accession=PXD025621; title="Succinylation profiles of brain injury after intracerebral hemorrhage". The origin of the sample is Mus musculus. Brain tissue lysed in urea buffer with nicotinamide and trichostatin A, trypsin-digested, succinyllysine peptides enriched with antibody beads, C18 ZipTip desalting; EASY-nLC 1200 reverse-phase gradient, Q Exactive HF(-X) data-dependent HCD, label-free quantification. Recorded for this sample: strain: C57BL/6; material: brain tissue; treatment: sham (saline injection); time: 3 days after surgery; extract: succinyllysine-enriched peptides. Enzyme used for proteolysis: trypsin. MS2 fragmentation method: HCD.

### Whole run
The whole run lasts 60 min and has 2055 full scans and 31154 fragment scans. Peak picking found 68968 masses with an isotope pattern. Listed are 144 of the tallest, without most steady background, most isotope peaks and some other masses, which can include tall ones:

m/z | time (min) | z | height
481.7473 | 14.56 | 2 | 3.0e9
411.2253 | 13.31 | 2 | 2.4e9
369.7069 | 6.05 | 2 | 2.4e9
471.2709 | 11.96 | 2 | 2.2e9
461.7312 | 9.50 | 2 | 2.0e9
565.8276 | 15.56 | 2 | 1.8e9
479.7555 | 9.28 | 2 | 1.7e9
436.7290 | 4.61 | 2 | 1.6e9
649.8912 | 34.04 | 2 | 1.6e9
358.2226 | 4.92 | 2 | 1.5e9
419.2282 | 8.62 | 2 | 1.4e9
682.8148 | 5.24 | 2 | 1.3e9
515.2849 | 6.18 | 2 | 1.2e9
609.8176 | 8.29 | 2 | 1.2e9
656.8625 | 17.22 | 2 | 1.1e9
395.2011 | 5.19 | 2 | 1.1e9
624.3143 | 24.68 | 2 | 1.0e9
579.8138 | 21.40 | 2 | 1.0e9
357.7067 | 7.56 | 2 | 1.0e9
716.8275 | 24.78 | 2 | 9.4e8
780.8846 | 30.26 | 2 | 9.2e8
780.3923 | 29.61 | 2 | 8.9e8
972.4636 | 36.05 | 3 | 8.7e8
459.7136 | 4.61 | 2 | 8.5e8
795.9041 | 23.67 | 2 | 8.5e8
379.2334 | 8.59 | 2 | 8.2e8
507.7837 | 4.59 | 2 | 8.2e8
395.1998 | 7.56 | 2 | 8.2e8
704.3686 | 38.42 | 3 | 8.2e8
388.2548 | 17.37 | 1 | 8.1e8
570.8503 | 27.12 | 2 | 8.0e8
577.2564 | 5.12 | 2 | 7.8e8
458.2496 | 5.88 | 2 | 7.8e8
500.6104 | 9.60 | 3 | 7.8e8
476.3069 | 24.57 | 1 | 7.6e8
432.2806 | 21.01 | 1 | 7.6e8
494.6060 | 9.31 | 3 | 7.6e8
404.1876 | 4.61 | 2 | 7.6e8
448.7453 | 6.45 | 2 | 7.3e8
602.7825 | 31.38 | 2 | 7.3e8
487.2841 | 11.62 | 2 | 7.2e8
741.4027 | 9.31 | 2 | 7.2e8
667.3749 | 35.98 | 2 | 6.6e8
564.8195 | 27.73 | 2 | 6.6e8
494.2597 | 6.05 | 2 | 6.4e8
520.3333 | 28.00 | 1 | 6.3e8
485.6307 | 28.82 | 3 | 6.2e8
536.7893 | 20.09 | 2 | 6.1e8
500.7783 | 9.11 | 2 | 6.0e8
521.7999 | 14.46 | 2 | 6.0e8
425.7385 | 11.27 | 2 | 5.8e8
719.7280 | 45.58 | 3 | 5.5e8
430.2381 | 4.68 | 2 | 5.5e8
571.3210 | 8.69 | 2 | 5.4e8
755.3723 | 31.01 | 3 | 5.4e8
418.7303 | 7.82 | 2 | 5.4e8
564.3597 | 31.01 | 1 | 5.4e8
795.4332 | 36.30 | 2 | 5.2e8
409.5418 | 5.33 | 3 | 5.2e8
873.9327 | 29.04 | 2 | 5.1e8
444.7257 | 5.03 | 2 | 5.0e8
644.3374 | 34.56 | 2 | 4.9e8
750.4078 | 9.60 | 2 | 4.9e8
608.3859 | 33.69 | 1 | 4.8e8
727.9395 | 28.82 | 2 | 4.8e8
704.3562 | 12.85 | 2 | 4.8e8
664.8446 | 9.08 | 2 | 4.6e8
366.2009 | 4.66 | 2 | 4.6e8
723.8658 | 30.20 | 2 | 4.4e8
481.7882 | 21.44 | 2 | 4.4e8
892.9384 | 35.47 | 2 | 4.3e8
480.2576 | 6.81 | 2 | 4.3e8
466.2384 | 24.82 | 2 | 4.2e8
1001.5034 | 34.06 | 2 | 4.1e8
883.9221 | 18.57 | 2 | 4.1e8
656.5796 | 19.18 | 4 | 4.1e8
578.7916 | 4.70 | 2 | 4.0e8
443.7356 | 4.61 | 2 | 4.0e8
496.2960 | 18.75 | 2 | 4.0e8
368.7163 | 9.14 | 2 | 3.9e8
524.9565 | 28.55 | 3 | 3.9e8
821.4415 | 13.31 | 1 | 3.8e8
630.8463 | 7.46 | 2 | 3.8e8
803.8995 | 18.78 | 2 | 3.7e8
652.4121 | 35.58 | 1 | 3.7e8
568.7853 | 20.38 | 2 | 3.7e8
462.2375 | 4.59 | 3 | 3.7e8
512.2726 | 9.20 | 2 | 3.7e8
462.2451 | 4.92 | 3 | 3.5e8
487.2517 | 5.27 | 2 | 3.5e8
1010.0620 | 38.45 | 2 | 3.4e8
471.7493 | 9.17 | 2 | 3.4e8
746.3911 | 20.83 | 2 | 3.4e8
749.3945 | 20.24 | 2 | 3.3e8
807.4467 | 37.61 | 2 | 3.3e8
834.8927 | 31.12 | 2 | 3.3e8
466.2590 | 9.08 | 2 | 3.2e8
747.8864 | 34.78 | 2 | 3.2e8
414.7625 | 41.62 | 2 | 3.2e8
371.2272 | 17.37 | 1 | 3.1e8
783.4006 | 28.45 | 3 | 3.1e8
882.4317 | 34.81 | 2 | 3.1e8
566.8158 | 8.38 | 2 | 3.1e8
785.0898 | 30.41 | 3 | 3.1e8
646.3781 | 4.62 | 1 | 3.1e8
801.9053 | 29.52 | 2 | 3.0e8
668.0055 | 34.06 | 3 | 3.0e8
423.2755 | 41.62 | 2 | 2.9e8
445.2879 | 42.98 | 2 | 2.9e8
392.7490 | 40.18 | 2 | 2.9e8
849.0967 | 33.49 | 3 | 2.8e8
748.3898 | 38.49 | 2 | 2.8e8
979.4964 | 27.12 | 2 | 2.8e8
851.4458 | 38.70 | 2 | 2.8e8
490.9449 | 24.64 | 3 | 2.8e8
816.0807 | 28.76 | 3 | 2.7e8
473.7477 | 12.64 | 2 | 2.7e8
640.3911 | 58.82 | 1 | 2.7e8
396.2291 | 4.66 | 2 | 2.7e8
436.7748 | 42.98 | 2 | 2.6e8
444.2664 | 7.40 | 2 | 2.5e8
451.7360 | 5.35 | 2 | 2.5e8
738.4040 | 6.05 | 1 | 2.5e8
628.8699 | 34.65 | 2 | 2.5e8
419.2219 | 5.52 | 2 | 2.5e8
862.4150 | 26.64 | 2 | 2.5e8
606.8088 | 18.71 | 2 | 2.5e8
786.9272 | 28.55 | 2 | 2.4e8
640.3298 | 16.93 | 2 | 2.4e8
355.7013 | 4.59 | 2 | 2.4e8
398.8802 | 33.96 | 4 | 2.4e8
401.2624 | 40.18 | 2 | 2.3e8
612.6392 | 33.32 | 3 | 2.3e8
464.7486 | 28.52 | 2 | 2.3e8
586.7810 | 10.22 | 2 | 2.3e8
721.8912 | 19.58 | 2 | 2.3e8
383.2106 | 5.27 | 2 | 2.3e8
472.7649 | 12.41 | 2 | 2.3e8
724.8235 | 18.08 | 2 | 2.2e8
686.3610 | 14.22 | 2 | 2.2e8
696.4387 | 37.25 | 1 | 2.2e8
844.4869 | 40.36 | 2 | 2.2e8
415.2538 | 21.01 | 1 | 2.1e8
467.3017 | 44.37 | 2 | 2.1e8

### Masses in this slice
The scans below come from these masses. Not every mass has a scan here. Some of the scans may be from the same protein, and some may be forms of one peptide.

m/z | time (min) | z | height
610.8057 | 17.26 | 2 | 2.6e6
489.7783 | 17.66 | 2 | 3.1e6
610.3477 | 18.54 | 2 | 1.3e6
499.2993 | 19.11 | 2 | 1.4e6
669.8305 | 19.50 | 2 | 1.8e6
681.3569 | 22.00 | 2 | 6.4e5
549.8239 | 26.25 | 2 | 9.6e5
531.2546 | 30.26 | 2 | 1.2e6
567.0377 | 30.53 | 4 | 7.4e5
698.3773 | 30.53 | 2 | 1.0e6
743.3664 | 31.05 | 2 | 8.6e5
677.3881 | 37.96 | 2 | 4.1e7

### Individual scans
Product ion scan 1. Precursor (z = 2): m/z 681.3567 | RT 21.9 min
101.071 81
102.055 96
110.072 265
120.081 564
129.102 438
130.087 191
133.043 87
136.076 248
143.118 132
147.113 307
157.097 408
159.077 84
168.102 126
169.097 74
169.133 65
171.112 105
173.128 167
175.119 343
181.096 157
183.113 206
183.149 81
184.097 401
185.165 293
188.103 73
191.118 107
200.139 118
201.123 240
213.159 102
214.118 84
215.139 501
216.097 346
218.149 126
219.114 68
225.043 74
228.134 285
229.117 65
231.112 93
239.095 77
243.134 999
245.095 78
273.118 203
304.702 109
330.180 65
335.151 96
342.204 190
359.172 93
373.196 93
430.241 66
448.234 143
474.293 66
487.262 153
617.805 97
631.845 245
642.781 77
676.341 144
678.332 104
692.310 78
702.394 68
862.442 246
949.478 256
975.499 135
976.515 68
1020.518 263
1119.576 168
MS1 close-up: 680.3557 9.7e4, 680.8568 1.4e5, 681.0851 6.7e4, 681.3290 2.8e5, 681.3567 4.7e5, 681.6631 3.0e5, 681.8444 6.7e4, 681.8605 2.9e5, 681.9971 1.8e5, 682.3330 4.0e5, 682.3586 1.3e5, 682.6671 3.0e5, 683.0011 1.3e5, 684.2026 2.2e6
Proposed sequence: IEVASSVK(succ)LC(cam)R
Chance of being right: 99%
Source protein: Sarcoplasmic/endoplasmic reticulum calcium ATPase 2 (Atp2a2, O55143)
Ion assignments: 102.055: imm. E; 133.043: imm. C(cam); 175.119: y(1); 215.139: a(2); 243.134: b(2); 335.151: y(2); 342.204: b(3); 448.234: y(3); 676.341: y(4); 862.442: y(6); 949.478: y(7); 1020.518: y(8); 1119.576: y(9)

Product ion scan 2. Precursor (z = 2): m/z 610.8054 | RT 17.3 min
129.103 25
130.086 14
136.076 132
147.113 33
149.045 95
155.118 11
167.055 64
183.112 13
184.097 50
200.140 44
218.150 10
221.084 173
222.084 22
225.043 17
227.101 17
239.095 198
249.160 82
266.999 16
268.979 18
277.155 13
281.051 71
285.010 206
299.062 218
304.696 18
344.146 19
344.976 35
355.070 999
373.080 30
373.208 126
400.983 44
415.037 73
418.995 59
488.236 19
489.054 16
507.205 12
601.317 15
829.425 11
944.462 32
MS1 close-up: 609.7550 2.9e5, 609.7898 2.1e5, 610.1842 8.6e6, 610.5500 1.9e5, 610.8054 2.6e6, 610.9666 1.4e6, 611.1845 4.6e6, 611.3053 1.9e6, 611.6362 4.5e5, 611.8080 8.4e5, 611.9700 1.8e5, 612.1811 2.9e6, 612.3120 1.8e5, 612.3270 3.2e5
Proposed sequence: LYDK(succ)IDPEK
Chance of being right: 99%
Source protein: Acyl carrier protein, mitochondrial (Ndufab1, Q9CR21)
Ion assignments: 129.103: y(1)-18; 130.086: y(1)-17; 136.076: imm. Y; 147.113: y(1); 249.160: a(2); 277.155: b(2); 373.208: y(3); 488.236: y(4); 601.317: y(5); 829.425: y(6); 944.462: y(7)

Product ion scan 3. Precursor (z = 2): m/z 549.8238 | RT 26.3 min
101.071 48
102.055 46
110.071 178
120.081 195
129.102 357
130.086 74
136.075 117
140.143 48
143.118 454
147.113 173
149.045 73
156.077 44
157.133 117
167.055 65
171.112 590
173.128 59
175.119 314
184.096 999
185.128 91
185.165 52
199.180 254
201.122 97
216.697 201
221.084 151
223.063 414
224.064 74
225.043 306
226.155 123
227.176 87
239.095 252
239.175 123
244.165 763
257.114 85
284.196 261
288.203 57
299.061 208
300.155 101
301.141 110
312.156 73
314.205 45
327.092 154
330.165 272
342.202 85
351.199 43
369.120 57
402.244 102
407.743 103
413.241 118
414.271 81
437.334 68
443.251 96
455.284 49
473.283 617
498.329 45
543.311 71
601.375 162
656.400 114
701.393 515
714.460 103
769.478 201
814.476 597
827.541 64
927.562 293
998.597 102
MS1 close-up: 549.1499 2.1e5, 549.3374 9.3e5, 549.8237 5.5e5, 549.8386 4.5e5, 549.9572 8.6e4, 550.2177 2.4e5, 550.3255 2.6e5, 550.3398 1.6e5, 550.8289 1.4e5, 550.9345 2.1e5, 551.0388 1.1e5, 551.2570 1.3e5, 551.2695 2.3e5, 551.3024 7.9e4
Proposed sequence: TK(succ)LIEGLPK
Chance of being right: 99%
Source protein: Large ribosomal subunit protein mL37 (Mrpl37, Q921S7)
Ion assignments: 102.055: imm. E; 129.102: y(1)-18; 130.086: y(1)-17; 147.113: y(1); 226.155: y(2)-18; 244.165: y(2); 312.156: b(2)-18; 330.165: b(2); 414.271: y(4); 443.251: b(3); 543.311: y(5); 656.400: y(6); 769.478: y(7)

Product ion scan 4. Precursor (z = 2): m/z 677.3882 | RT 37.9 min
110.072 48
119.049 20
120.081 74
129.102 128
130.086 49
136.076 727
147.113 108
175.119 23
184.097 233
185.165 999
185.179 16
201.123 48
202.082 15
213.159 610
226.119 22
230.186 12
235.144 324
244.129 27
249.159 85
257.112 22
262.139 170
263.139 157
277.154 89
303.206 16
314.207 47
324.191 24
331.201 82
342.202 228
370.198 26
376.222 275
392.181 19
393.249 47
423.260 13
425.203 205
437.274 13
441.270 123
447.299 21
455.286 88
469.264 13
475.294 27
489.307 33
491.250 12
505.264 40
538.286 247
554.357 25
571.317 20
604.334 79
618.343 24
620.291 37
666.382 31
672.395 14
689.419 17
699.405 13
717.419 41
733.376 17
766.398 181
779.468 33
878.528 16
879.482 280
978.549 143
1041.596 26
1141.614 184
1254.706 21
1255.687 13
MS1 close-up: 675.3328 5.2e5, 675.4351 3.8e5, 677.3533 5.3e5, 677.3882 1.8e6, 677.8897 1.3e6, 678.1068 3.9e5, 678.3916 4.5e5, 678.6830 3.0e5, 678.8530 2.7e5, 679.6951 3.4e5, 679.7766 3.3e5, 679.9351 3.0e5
Proposed sequence: VLYVLK(succ)LYDK
Chance of being right: 99%
Source protein: Acyl carrier protein, mitochondrial (Ndufab1, Q9CR21)
Ion assignments: 129.102: y(1)-18; 130.086: y(1)-17; 136.076: imm. Y; 147.113: y(1); 185.165: a(2); 213.159: b(2); 235.144: int(YV-28); 244.129: y(2)-18; 249.159: int(LY-28); 262.139: y(2); 263.139: int(YV); 277.154: int(LY); 314.207: int(LK(succ)-28); 342.202: int(LK(succ)); 376.222: b(3); 392.181: int(LYD); 425.203: y(3); 441.270: int(VLK(succ)); 447.299: a(4); 455.286: int(LK(succ)L); 475.294: b(4); 489.307: int(LYVL); 505.264: int(K(succ)LY); 538.286: y(4); 554.357: int(VLK(succ)L); 604.334: b(9)^2+; 620.291: int(K(succ)LYD); 766.398: y(5); 879.482: y(6); 978.549: y(7); 1141.614: y(8); 1254.706: y(9)

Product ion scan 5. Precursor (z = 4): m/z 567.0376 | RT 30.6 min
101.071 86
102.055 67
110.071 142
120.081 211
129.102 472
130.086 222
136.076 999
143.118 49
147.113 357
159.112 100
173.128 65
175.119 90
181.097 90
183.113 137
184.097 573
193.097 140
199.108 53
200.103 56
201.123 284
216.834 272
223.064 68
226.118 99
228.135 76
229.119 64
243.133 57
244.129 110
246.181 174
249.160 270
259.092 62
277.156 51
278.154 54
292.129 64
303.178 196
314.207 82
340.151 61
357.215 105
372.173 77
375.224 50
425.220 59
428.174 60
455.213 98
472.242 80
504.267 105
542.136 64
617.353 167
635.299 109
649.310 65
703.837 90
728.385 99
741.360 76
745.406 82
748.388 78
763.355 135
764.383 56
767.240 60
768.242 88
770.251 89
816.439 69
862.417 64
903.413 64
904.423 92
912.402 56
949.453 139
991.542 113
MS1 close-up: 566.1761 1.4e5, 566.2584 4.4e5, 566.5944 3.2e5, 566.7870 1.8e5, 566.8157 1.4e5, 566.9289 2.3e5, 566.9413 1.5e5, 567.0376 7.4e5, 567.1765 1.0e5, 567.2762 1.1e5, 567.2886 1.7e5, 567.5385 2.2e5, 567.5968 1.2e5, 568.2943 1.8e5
Proposed sequence: LYDKIDPEK(succ)LSVNSHFMK at M+1
Chance of being right: 80%
Alternatives: LYDK(succ)IDPEKLSVNSHFMK at M+1 (10%)
The peaks do not settle the modification site.
Source protein: Acyl carrier protein, mitochondrial (Ndufab1, Q9CR21)
Ion assignments for the leading candidate: 102.055: imm. E; 110.071: imm. H; 120.081: imm. F; 129.102: y(1)-18; 130.086: y(1)-17; 136.076: imm. Y; 147.113: y(1); 249.160: a(2); 277.156: b(2); 278.154: y(2); 357.215: int(DKI); 425.220: y(3); 455.213: int(PEK(succ)); 472.242: int(DKID); 649.310: y(5); 748.388: b(6); 763.355: y(6); 862.417: y(7); 949.453: y(8)

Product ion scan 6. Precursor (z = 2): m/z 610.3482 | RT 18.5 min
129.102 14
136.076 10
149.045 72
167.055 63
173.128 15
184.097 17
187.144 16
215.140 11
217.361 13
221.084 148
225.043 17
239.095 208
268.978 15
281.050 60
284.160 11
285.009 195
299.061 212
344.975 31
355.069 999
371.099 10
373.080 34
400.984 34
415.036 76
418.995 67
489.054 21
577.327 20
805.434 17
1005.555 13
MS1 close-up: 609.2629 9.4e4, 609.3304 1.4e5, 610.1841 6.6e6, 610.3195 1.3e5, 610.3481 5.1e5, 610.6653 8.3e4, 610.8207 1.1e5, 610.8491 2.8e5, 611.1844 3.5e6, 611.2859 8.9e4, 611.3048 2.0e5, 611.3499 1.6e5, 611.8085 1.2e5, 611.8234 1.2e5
Proposed sequence: LTSIK(succ)STTLR
Chance of being right: 90%
Source protein: Sarcoplasmic/endoplasmic reticulum calcium ATPase 2 (Atp2a2, O55143)
Ion assignments: 187.144: a(2); 215.140: b(2); 284.160: b(3)-18; 577.327: y(5); 805.434: y(6); 1005.555: y(8)

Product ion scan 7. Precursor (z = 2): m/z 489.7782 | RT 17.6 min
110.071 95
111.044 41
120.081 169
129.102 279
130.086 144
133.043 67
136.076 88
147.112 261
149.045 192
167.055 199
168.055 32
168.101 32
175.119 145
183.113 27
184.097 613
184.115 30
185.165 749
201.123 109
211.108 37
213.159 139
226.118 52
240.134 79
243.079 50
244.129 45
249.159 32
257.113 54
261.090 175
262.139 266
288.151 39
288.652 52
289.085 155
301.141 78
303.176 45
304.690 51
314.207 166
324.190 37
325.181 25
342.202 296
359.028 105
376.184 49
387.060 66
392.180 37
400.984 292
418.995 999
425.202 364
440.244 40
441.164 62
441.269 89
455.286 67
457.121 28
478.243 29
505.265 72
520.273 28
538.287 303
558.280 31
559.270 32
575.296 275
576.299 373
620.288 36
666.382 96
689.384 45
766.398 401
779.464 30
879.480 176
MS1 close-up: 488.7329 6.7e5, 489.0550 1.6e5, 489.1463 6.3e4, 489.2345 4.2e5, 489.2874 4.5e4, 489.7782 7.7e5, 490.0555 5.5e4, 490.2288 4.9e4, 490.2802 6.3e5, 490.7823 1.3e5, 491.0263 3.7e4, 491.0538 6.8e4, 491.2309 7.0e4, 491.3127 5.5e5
Against scan 4, this peptide measures about 375.22 Da lighter. The peaks in common include that scan's b(2), y(1), y(2), y(3), y(4), y(5) and y(6).
Proposed sequence: VLK(succ)LYDK
Chance of being right: 90%
Source protein: Acyl carrier protein, mitochondrial (Ndufab1, Q9CR21)
Ion assignments: 129.102: y(1)-18; 130.086: y(1)-17; 136.076: imm. Y; 147.112: y(1); 185.165: a(2); 213.159: b(2); 244.129: y(2)-18; 262.139: y(2); 392.180: int(LYD); 425.202: y(3); 440.244: y(6)^2+; 441.269: b(3); 455.286: int(LK(succ)L); 505.265: int(K(succ)LY); 520.273: y(4)-18; 538.287: y(4); 620.288: int(K(succ)LYD); 766.398: y(5); 879.480: y(6)

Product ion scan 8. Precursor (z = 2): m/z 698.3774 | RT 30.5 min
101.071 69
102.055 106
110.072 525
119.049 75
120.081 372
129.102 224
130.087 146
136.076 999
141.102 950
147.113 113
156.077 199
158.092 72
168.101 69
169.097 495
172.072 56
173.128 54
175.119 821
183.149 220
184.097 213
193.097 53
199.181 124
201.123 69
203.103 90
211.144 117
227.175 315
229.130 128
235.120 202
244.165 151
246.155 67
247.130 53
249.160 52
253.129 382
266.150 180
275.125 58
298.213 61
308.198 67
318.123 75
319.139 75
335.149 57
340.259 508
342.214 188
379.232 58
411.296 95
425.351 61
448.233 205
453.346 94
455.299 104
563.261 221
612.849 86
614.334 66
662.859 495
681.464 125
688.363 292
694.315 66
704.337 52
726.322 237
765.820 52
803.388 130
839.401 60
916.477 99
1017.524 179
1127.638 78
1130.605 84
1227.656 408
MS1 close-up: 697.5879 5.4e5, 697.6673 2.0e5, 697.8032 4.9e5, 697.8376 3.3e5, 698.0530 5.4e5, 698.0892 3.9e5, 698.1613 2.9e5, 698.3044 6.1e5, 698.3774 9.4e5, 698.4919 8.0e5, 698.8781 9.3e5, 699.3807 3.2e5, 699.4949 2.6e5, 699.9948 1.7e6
Proposed sequence: APPLTLDGIK(succ)DR
Chance of being right: 90%
Source protein: Acyl carrier protein, mitochondrial (Ndufab1, Q9CR21)
Ion assignments: 141.102: a(2); 158.092: y(1)-17; 169.097: b(2); 175.119: y(1); 266.150: b(3); 308.198: int(PPL); 379.232: b(4); 614.334: y(10)^2+; 662.859: y(11)^2+; 688.363: y(5); 803.388: y(6); 916.477: y(7); 1017.524: y(8); 1130.605: y(9); 1227.656: y(10)

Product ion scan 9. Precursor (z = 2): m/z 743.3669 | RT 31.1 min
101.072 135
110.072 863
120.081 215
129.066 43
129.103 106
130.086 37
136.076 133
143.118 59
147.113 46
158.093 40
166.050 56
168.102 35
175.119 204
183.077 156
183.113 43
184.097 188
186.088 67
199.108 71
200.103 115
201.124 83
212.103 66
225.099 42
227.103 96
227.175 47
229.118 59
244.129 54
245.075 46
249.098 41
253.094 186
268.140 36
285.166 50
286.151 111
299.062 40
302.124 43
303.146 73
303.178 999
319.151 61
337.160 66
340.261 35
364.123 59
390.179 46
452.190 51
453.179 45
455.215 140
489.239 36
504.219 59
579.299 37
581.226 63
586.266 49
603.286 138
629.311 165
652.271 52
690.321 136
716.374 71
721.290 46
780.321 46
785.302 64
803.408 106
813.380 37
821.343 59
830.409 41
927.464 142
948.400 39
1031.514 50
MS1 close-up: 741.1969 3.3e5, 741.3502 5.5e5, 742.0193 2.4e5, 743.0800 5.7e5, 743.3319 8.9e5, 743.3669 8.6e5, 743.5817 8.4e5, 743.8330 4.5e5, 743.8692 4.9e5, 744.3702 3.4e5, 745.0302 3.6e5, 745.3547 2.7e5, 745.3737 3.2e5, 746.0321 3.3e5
Proposed sequence: IDPEK(succ)LSVNSHF
Chance of being right: 90%
Source protein: Acyl carrier protein, mitochondrial (Ndufab1, Q9CR21)
Ion assignments: 110.072: imm. H; 120.081: imm. F; 201.124: a(2); 229.118: b(2); 303.146: y(2); 390.179: y(3); 455.215: b(4); 504.219: y(4); 586.266: y(5)-17; 603.286: y(5); 629.311: y(10)^2+; 690.321: y(6); 803.408: y(7); 1031.514: y(8)

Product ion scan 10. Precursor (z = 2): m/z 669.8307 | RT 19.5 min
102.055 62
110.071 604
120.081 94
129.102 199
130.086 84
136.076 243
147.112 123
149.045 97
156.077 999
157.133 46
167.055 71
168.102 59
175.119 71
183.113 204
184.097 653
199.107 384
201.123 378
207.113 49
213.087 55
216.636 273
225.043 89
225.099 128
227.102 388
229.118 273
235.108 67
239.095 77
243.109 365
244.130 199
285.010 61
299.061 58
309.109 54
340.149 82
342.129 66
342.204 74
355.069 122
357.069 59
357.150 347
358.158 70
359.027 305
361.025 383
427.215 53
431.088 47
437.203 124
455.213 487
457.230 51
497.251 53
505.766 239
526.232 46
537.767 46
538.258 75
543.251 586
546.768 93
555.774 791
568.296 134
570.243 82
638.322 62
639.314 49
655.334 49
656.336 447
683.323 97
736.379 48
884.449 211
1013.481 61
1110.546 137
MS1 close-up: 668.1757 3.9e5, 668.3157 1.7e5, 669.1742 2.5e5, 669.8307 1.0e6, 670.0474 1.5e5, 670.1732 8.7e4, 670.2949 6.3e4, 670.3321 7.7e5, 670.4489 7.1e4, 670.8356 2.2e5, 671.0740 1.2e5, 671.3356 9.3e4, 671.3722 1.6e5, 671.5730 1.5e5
Relative to scan 9, the neutral mass is about 147.07 Da lighter. Recurring here: scan 9's b(2) and b(4). Moved by the same mass: that scan's y(2) to 156.077 (y(1) here), y(3) to 243.109 (y(2) here), y(4) to 357.150 (y(3) here), y(6) to 543.251 (y(5) here), y(7) to 656.336 (y(6) here).
Proposed sequence: IDPEK(succ)LSVNSH
Chance of being right: 90%
Source protein: Acyl carrier protein, mitochondrial (Ndufab1, Q9CR21)
Ion assignments: 102.055: imm. E; 110.071: imm. H; 156.077: y(1); 199.107: int(PE-28); 201.123: a(2); 213.087: int(DP); 225.099: y(2)-18; 227.102: int(PE); 229.118: b(2); 243.109: y(2); 340.149: int(EK(succ)-18); 342.129: int(DPE); 342.204: int(K(succ)L); 357.150: y(3); 358.158: int(EK(succ)); 427.215: a(4); 437.203: b(4)-18; 455.213: b(4); 543.251: y(5); 546.768: y(9)-18^2+; 555.774: y(9)^2+; 568.296: int(PEK(succ)L); 570.243: int(DPEK(succ)); 638.322: y(6)-18; 639.314: y(6)-17; 656.336: y(6); 683.323: b(5); 884.449: y(7); 1013.481: y(8); 1110.546: y(9)

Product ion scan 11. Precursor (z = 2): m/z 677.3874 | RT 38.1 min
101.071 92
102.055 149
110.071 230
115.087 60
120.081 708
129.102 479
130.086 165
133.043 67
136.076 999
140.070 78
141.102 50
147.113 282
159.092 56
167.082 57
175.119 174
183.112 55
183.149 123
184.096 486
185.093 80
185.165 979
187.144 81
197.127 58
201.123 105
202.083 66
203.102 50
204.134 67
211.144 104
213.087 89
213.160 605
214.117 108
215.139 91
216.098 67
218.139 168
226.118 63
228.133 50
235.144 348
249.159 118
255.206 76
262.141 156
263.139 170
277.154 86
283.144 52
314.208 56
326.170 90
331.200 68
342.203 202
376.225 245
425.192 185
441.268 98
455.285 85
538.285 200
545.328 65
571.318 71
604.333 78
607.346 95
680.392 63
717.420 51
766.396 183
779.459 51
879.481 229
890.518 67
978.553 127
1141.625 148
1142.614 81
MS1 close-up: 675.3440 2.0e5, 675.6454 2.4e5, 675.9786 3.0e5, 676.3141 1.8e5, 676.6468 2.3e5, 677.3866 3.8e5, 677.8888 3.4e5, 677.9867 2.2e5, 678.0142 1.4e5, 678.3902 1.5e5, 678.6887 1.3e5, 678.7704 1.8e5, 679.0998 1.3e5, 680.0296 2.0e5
The same precursor as scan 4 and at about the same time. Recurring here: that scan's b(9)^2+, y(1), y(2), y(4), y(5), y(6), y(7) and y(8).
Proposed sequence: VLYVLK(succ)LYDK
Chance of being right: 99%
Source protein: Acyl carrier protein, mitochondrial (Ndufab1, Q9CR21)
Ion assignments: 129.102: y(1)-18; 130.086: y(1)-17; 136.076: imm. Y; 147.113: y(1); 185.165: a(2); 213.160: b(2); 235.144: int(YV-28); 249.159: int(LY-28); 262.141: y(2); 263.139: int(YV); 277.154: int(LY); 314.208: int(LK(succ)-28); 342.203: int(LK(succ)); 376.225: b(3); 441.268: int(VLK(succ)); 455.285: int(LK(succ)L); 538.285: y(4); 571.318: y(8)^2+; 604.333: b(9)^2+; 766.396: y(5); 879.481: y(6); 978.553: y(7); 1141.625: y(8)

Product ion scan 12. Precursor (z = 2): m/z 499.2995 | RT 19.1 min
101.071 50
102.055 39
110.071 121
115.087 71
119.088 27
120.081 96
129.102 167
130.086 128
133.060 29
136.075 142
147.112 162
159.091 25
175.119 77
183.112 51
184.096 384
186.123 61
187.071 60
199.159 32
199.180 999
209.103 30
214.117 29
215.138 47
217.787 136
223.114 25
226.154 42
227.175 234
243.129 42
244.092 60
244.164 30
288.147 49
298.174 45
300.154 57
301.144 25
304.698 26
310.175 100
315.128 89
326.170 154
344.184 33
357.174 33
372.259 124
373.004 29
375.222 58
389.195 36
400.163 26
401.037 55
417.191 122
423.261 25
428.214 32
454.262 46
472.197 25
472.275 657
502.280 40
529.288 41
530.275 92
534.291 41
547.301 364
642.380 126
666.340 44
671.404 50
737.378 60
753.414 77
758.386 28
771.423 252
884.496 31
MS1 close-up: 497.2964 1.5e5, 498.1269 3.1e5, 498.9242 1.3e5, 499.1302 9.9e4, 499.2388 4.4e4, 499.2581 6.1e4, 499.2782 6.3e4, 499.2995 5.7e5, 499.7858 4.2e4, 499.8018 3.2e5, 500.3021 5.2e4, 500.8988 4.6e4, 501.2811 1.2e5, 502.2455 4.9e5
Proposed sequence: LIEGLPK(succ)K
Chance of being right: 99%
Source protein: Large ribosomal subunit protein mL37 (Mrpl37, Q921S7)
Ion assignments: 102.055: imm. E; 129.102: y(1)-18; 130.086: y(1)-17; 147.112: y(1); 187.071: int(EG); 199.180: a(2); 227.175: b(2); 298.174: int(PK(succ)-28); 300.154: int(IEG); 326.170: int(PK(succ)); 375.222: y(2); 454.262: y(3)-18; 472.275: y(3); 642.380: y(5); 753.414: y(6)-18; 771.423: y(6)

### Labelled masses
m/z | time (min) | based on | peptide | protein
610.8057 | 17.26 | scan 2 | LYDK(succ)IDPEK | Ndufab1
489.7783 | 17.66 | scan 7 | VLK(succ)LYDK | Ndufab1
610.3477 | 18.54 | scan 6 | LTSIK(succ)STTLR | Atp2a2
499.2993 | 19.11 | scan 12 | LIEGLPK(succ)K | Mrpl37
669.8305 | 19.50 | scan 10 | IDPEK(succ)LSVNSH | Ndufab1
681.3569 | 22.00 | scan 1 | IEVASSVK(succ)LC(cam)R | Atp2a2
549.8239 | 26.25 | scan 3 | TK(succ)LIEGLPK | Mrpl37
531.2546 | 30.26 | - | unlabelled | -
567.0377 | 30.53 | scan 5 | LYDKIDPEK(succ)LSVNSHFMK at M+1 (site uncertain) | Ndufab1
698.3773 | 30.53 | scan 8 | APPLTLDGIK(succ)DR | Ndufab1
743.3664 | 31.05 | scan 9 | IDPEK(succ)LSVNSHF | Ndufab1
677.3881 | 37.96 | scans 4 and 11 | VLYVLK(succ)LYDK | Ndufab1

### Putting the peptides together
- Scans 1 and 6: 2 peptides of Sarcoplasmic/endoplasmic reticulum calcium ATPase 2 (Atp2a2, O55143). These scans cover residues 165-174 and 604-614 of its 1044 residues.
- Scans 2, 4, 5, 7, 8, 9, 10 and 11: 7 peptides of Acyl carrier protein, mitochondrial (Ndufab1, Q9CR21). These scans cover residues 71-106 of its 156 residues.
- Scans 3 and 12: 2 peptides of Large ribosomal subunit protein mL37 (Mrpl37, Q921S7). These scans cover residues 126-135 of its 423 residues.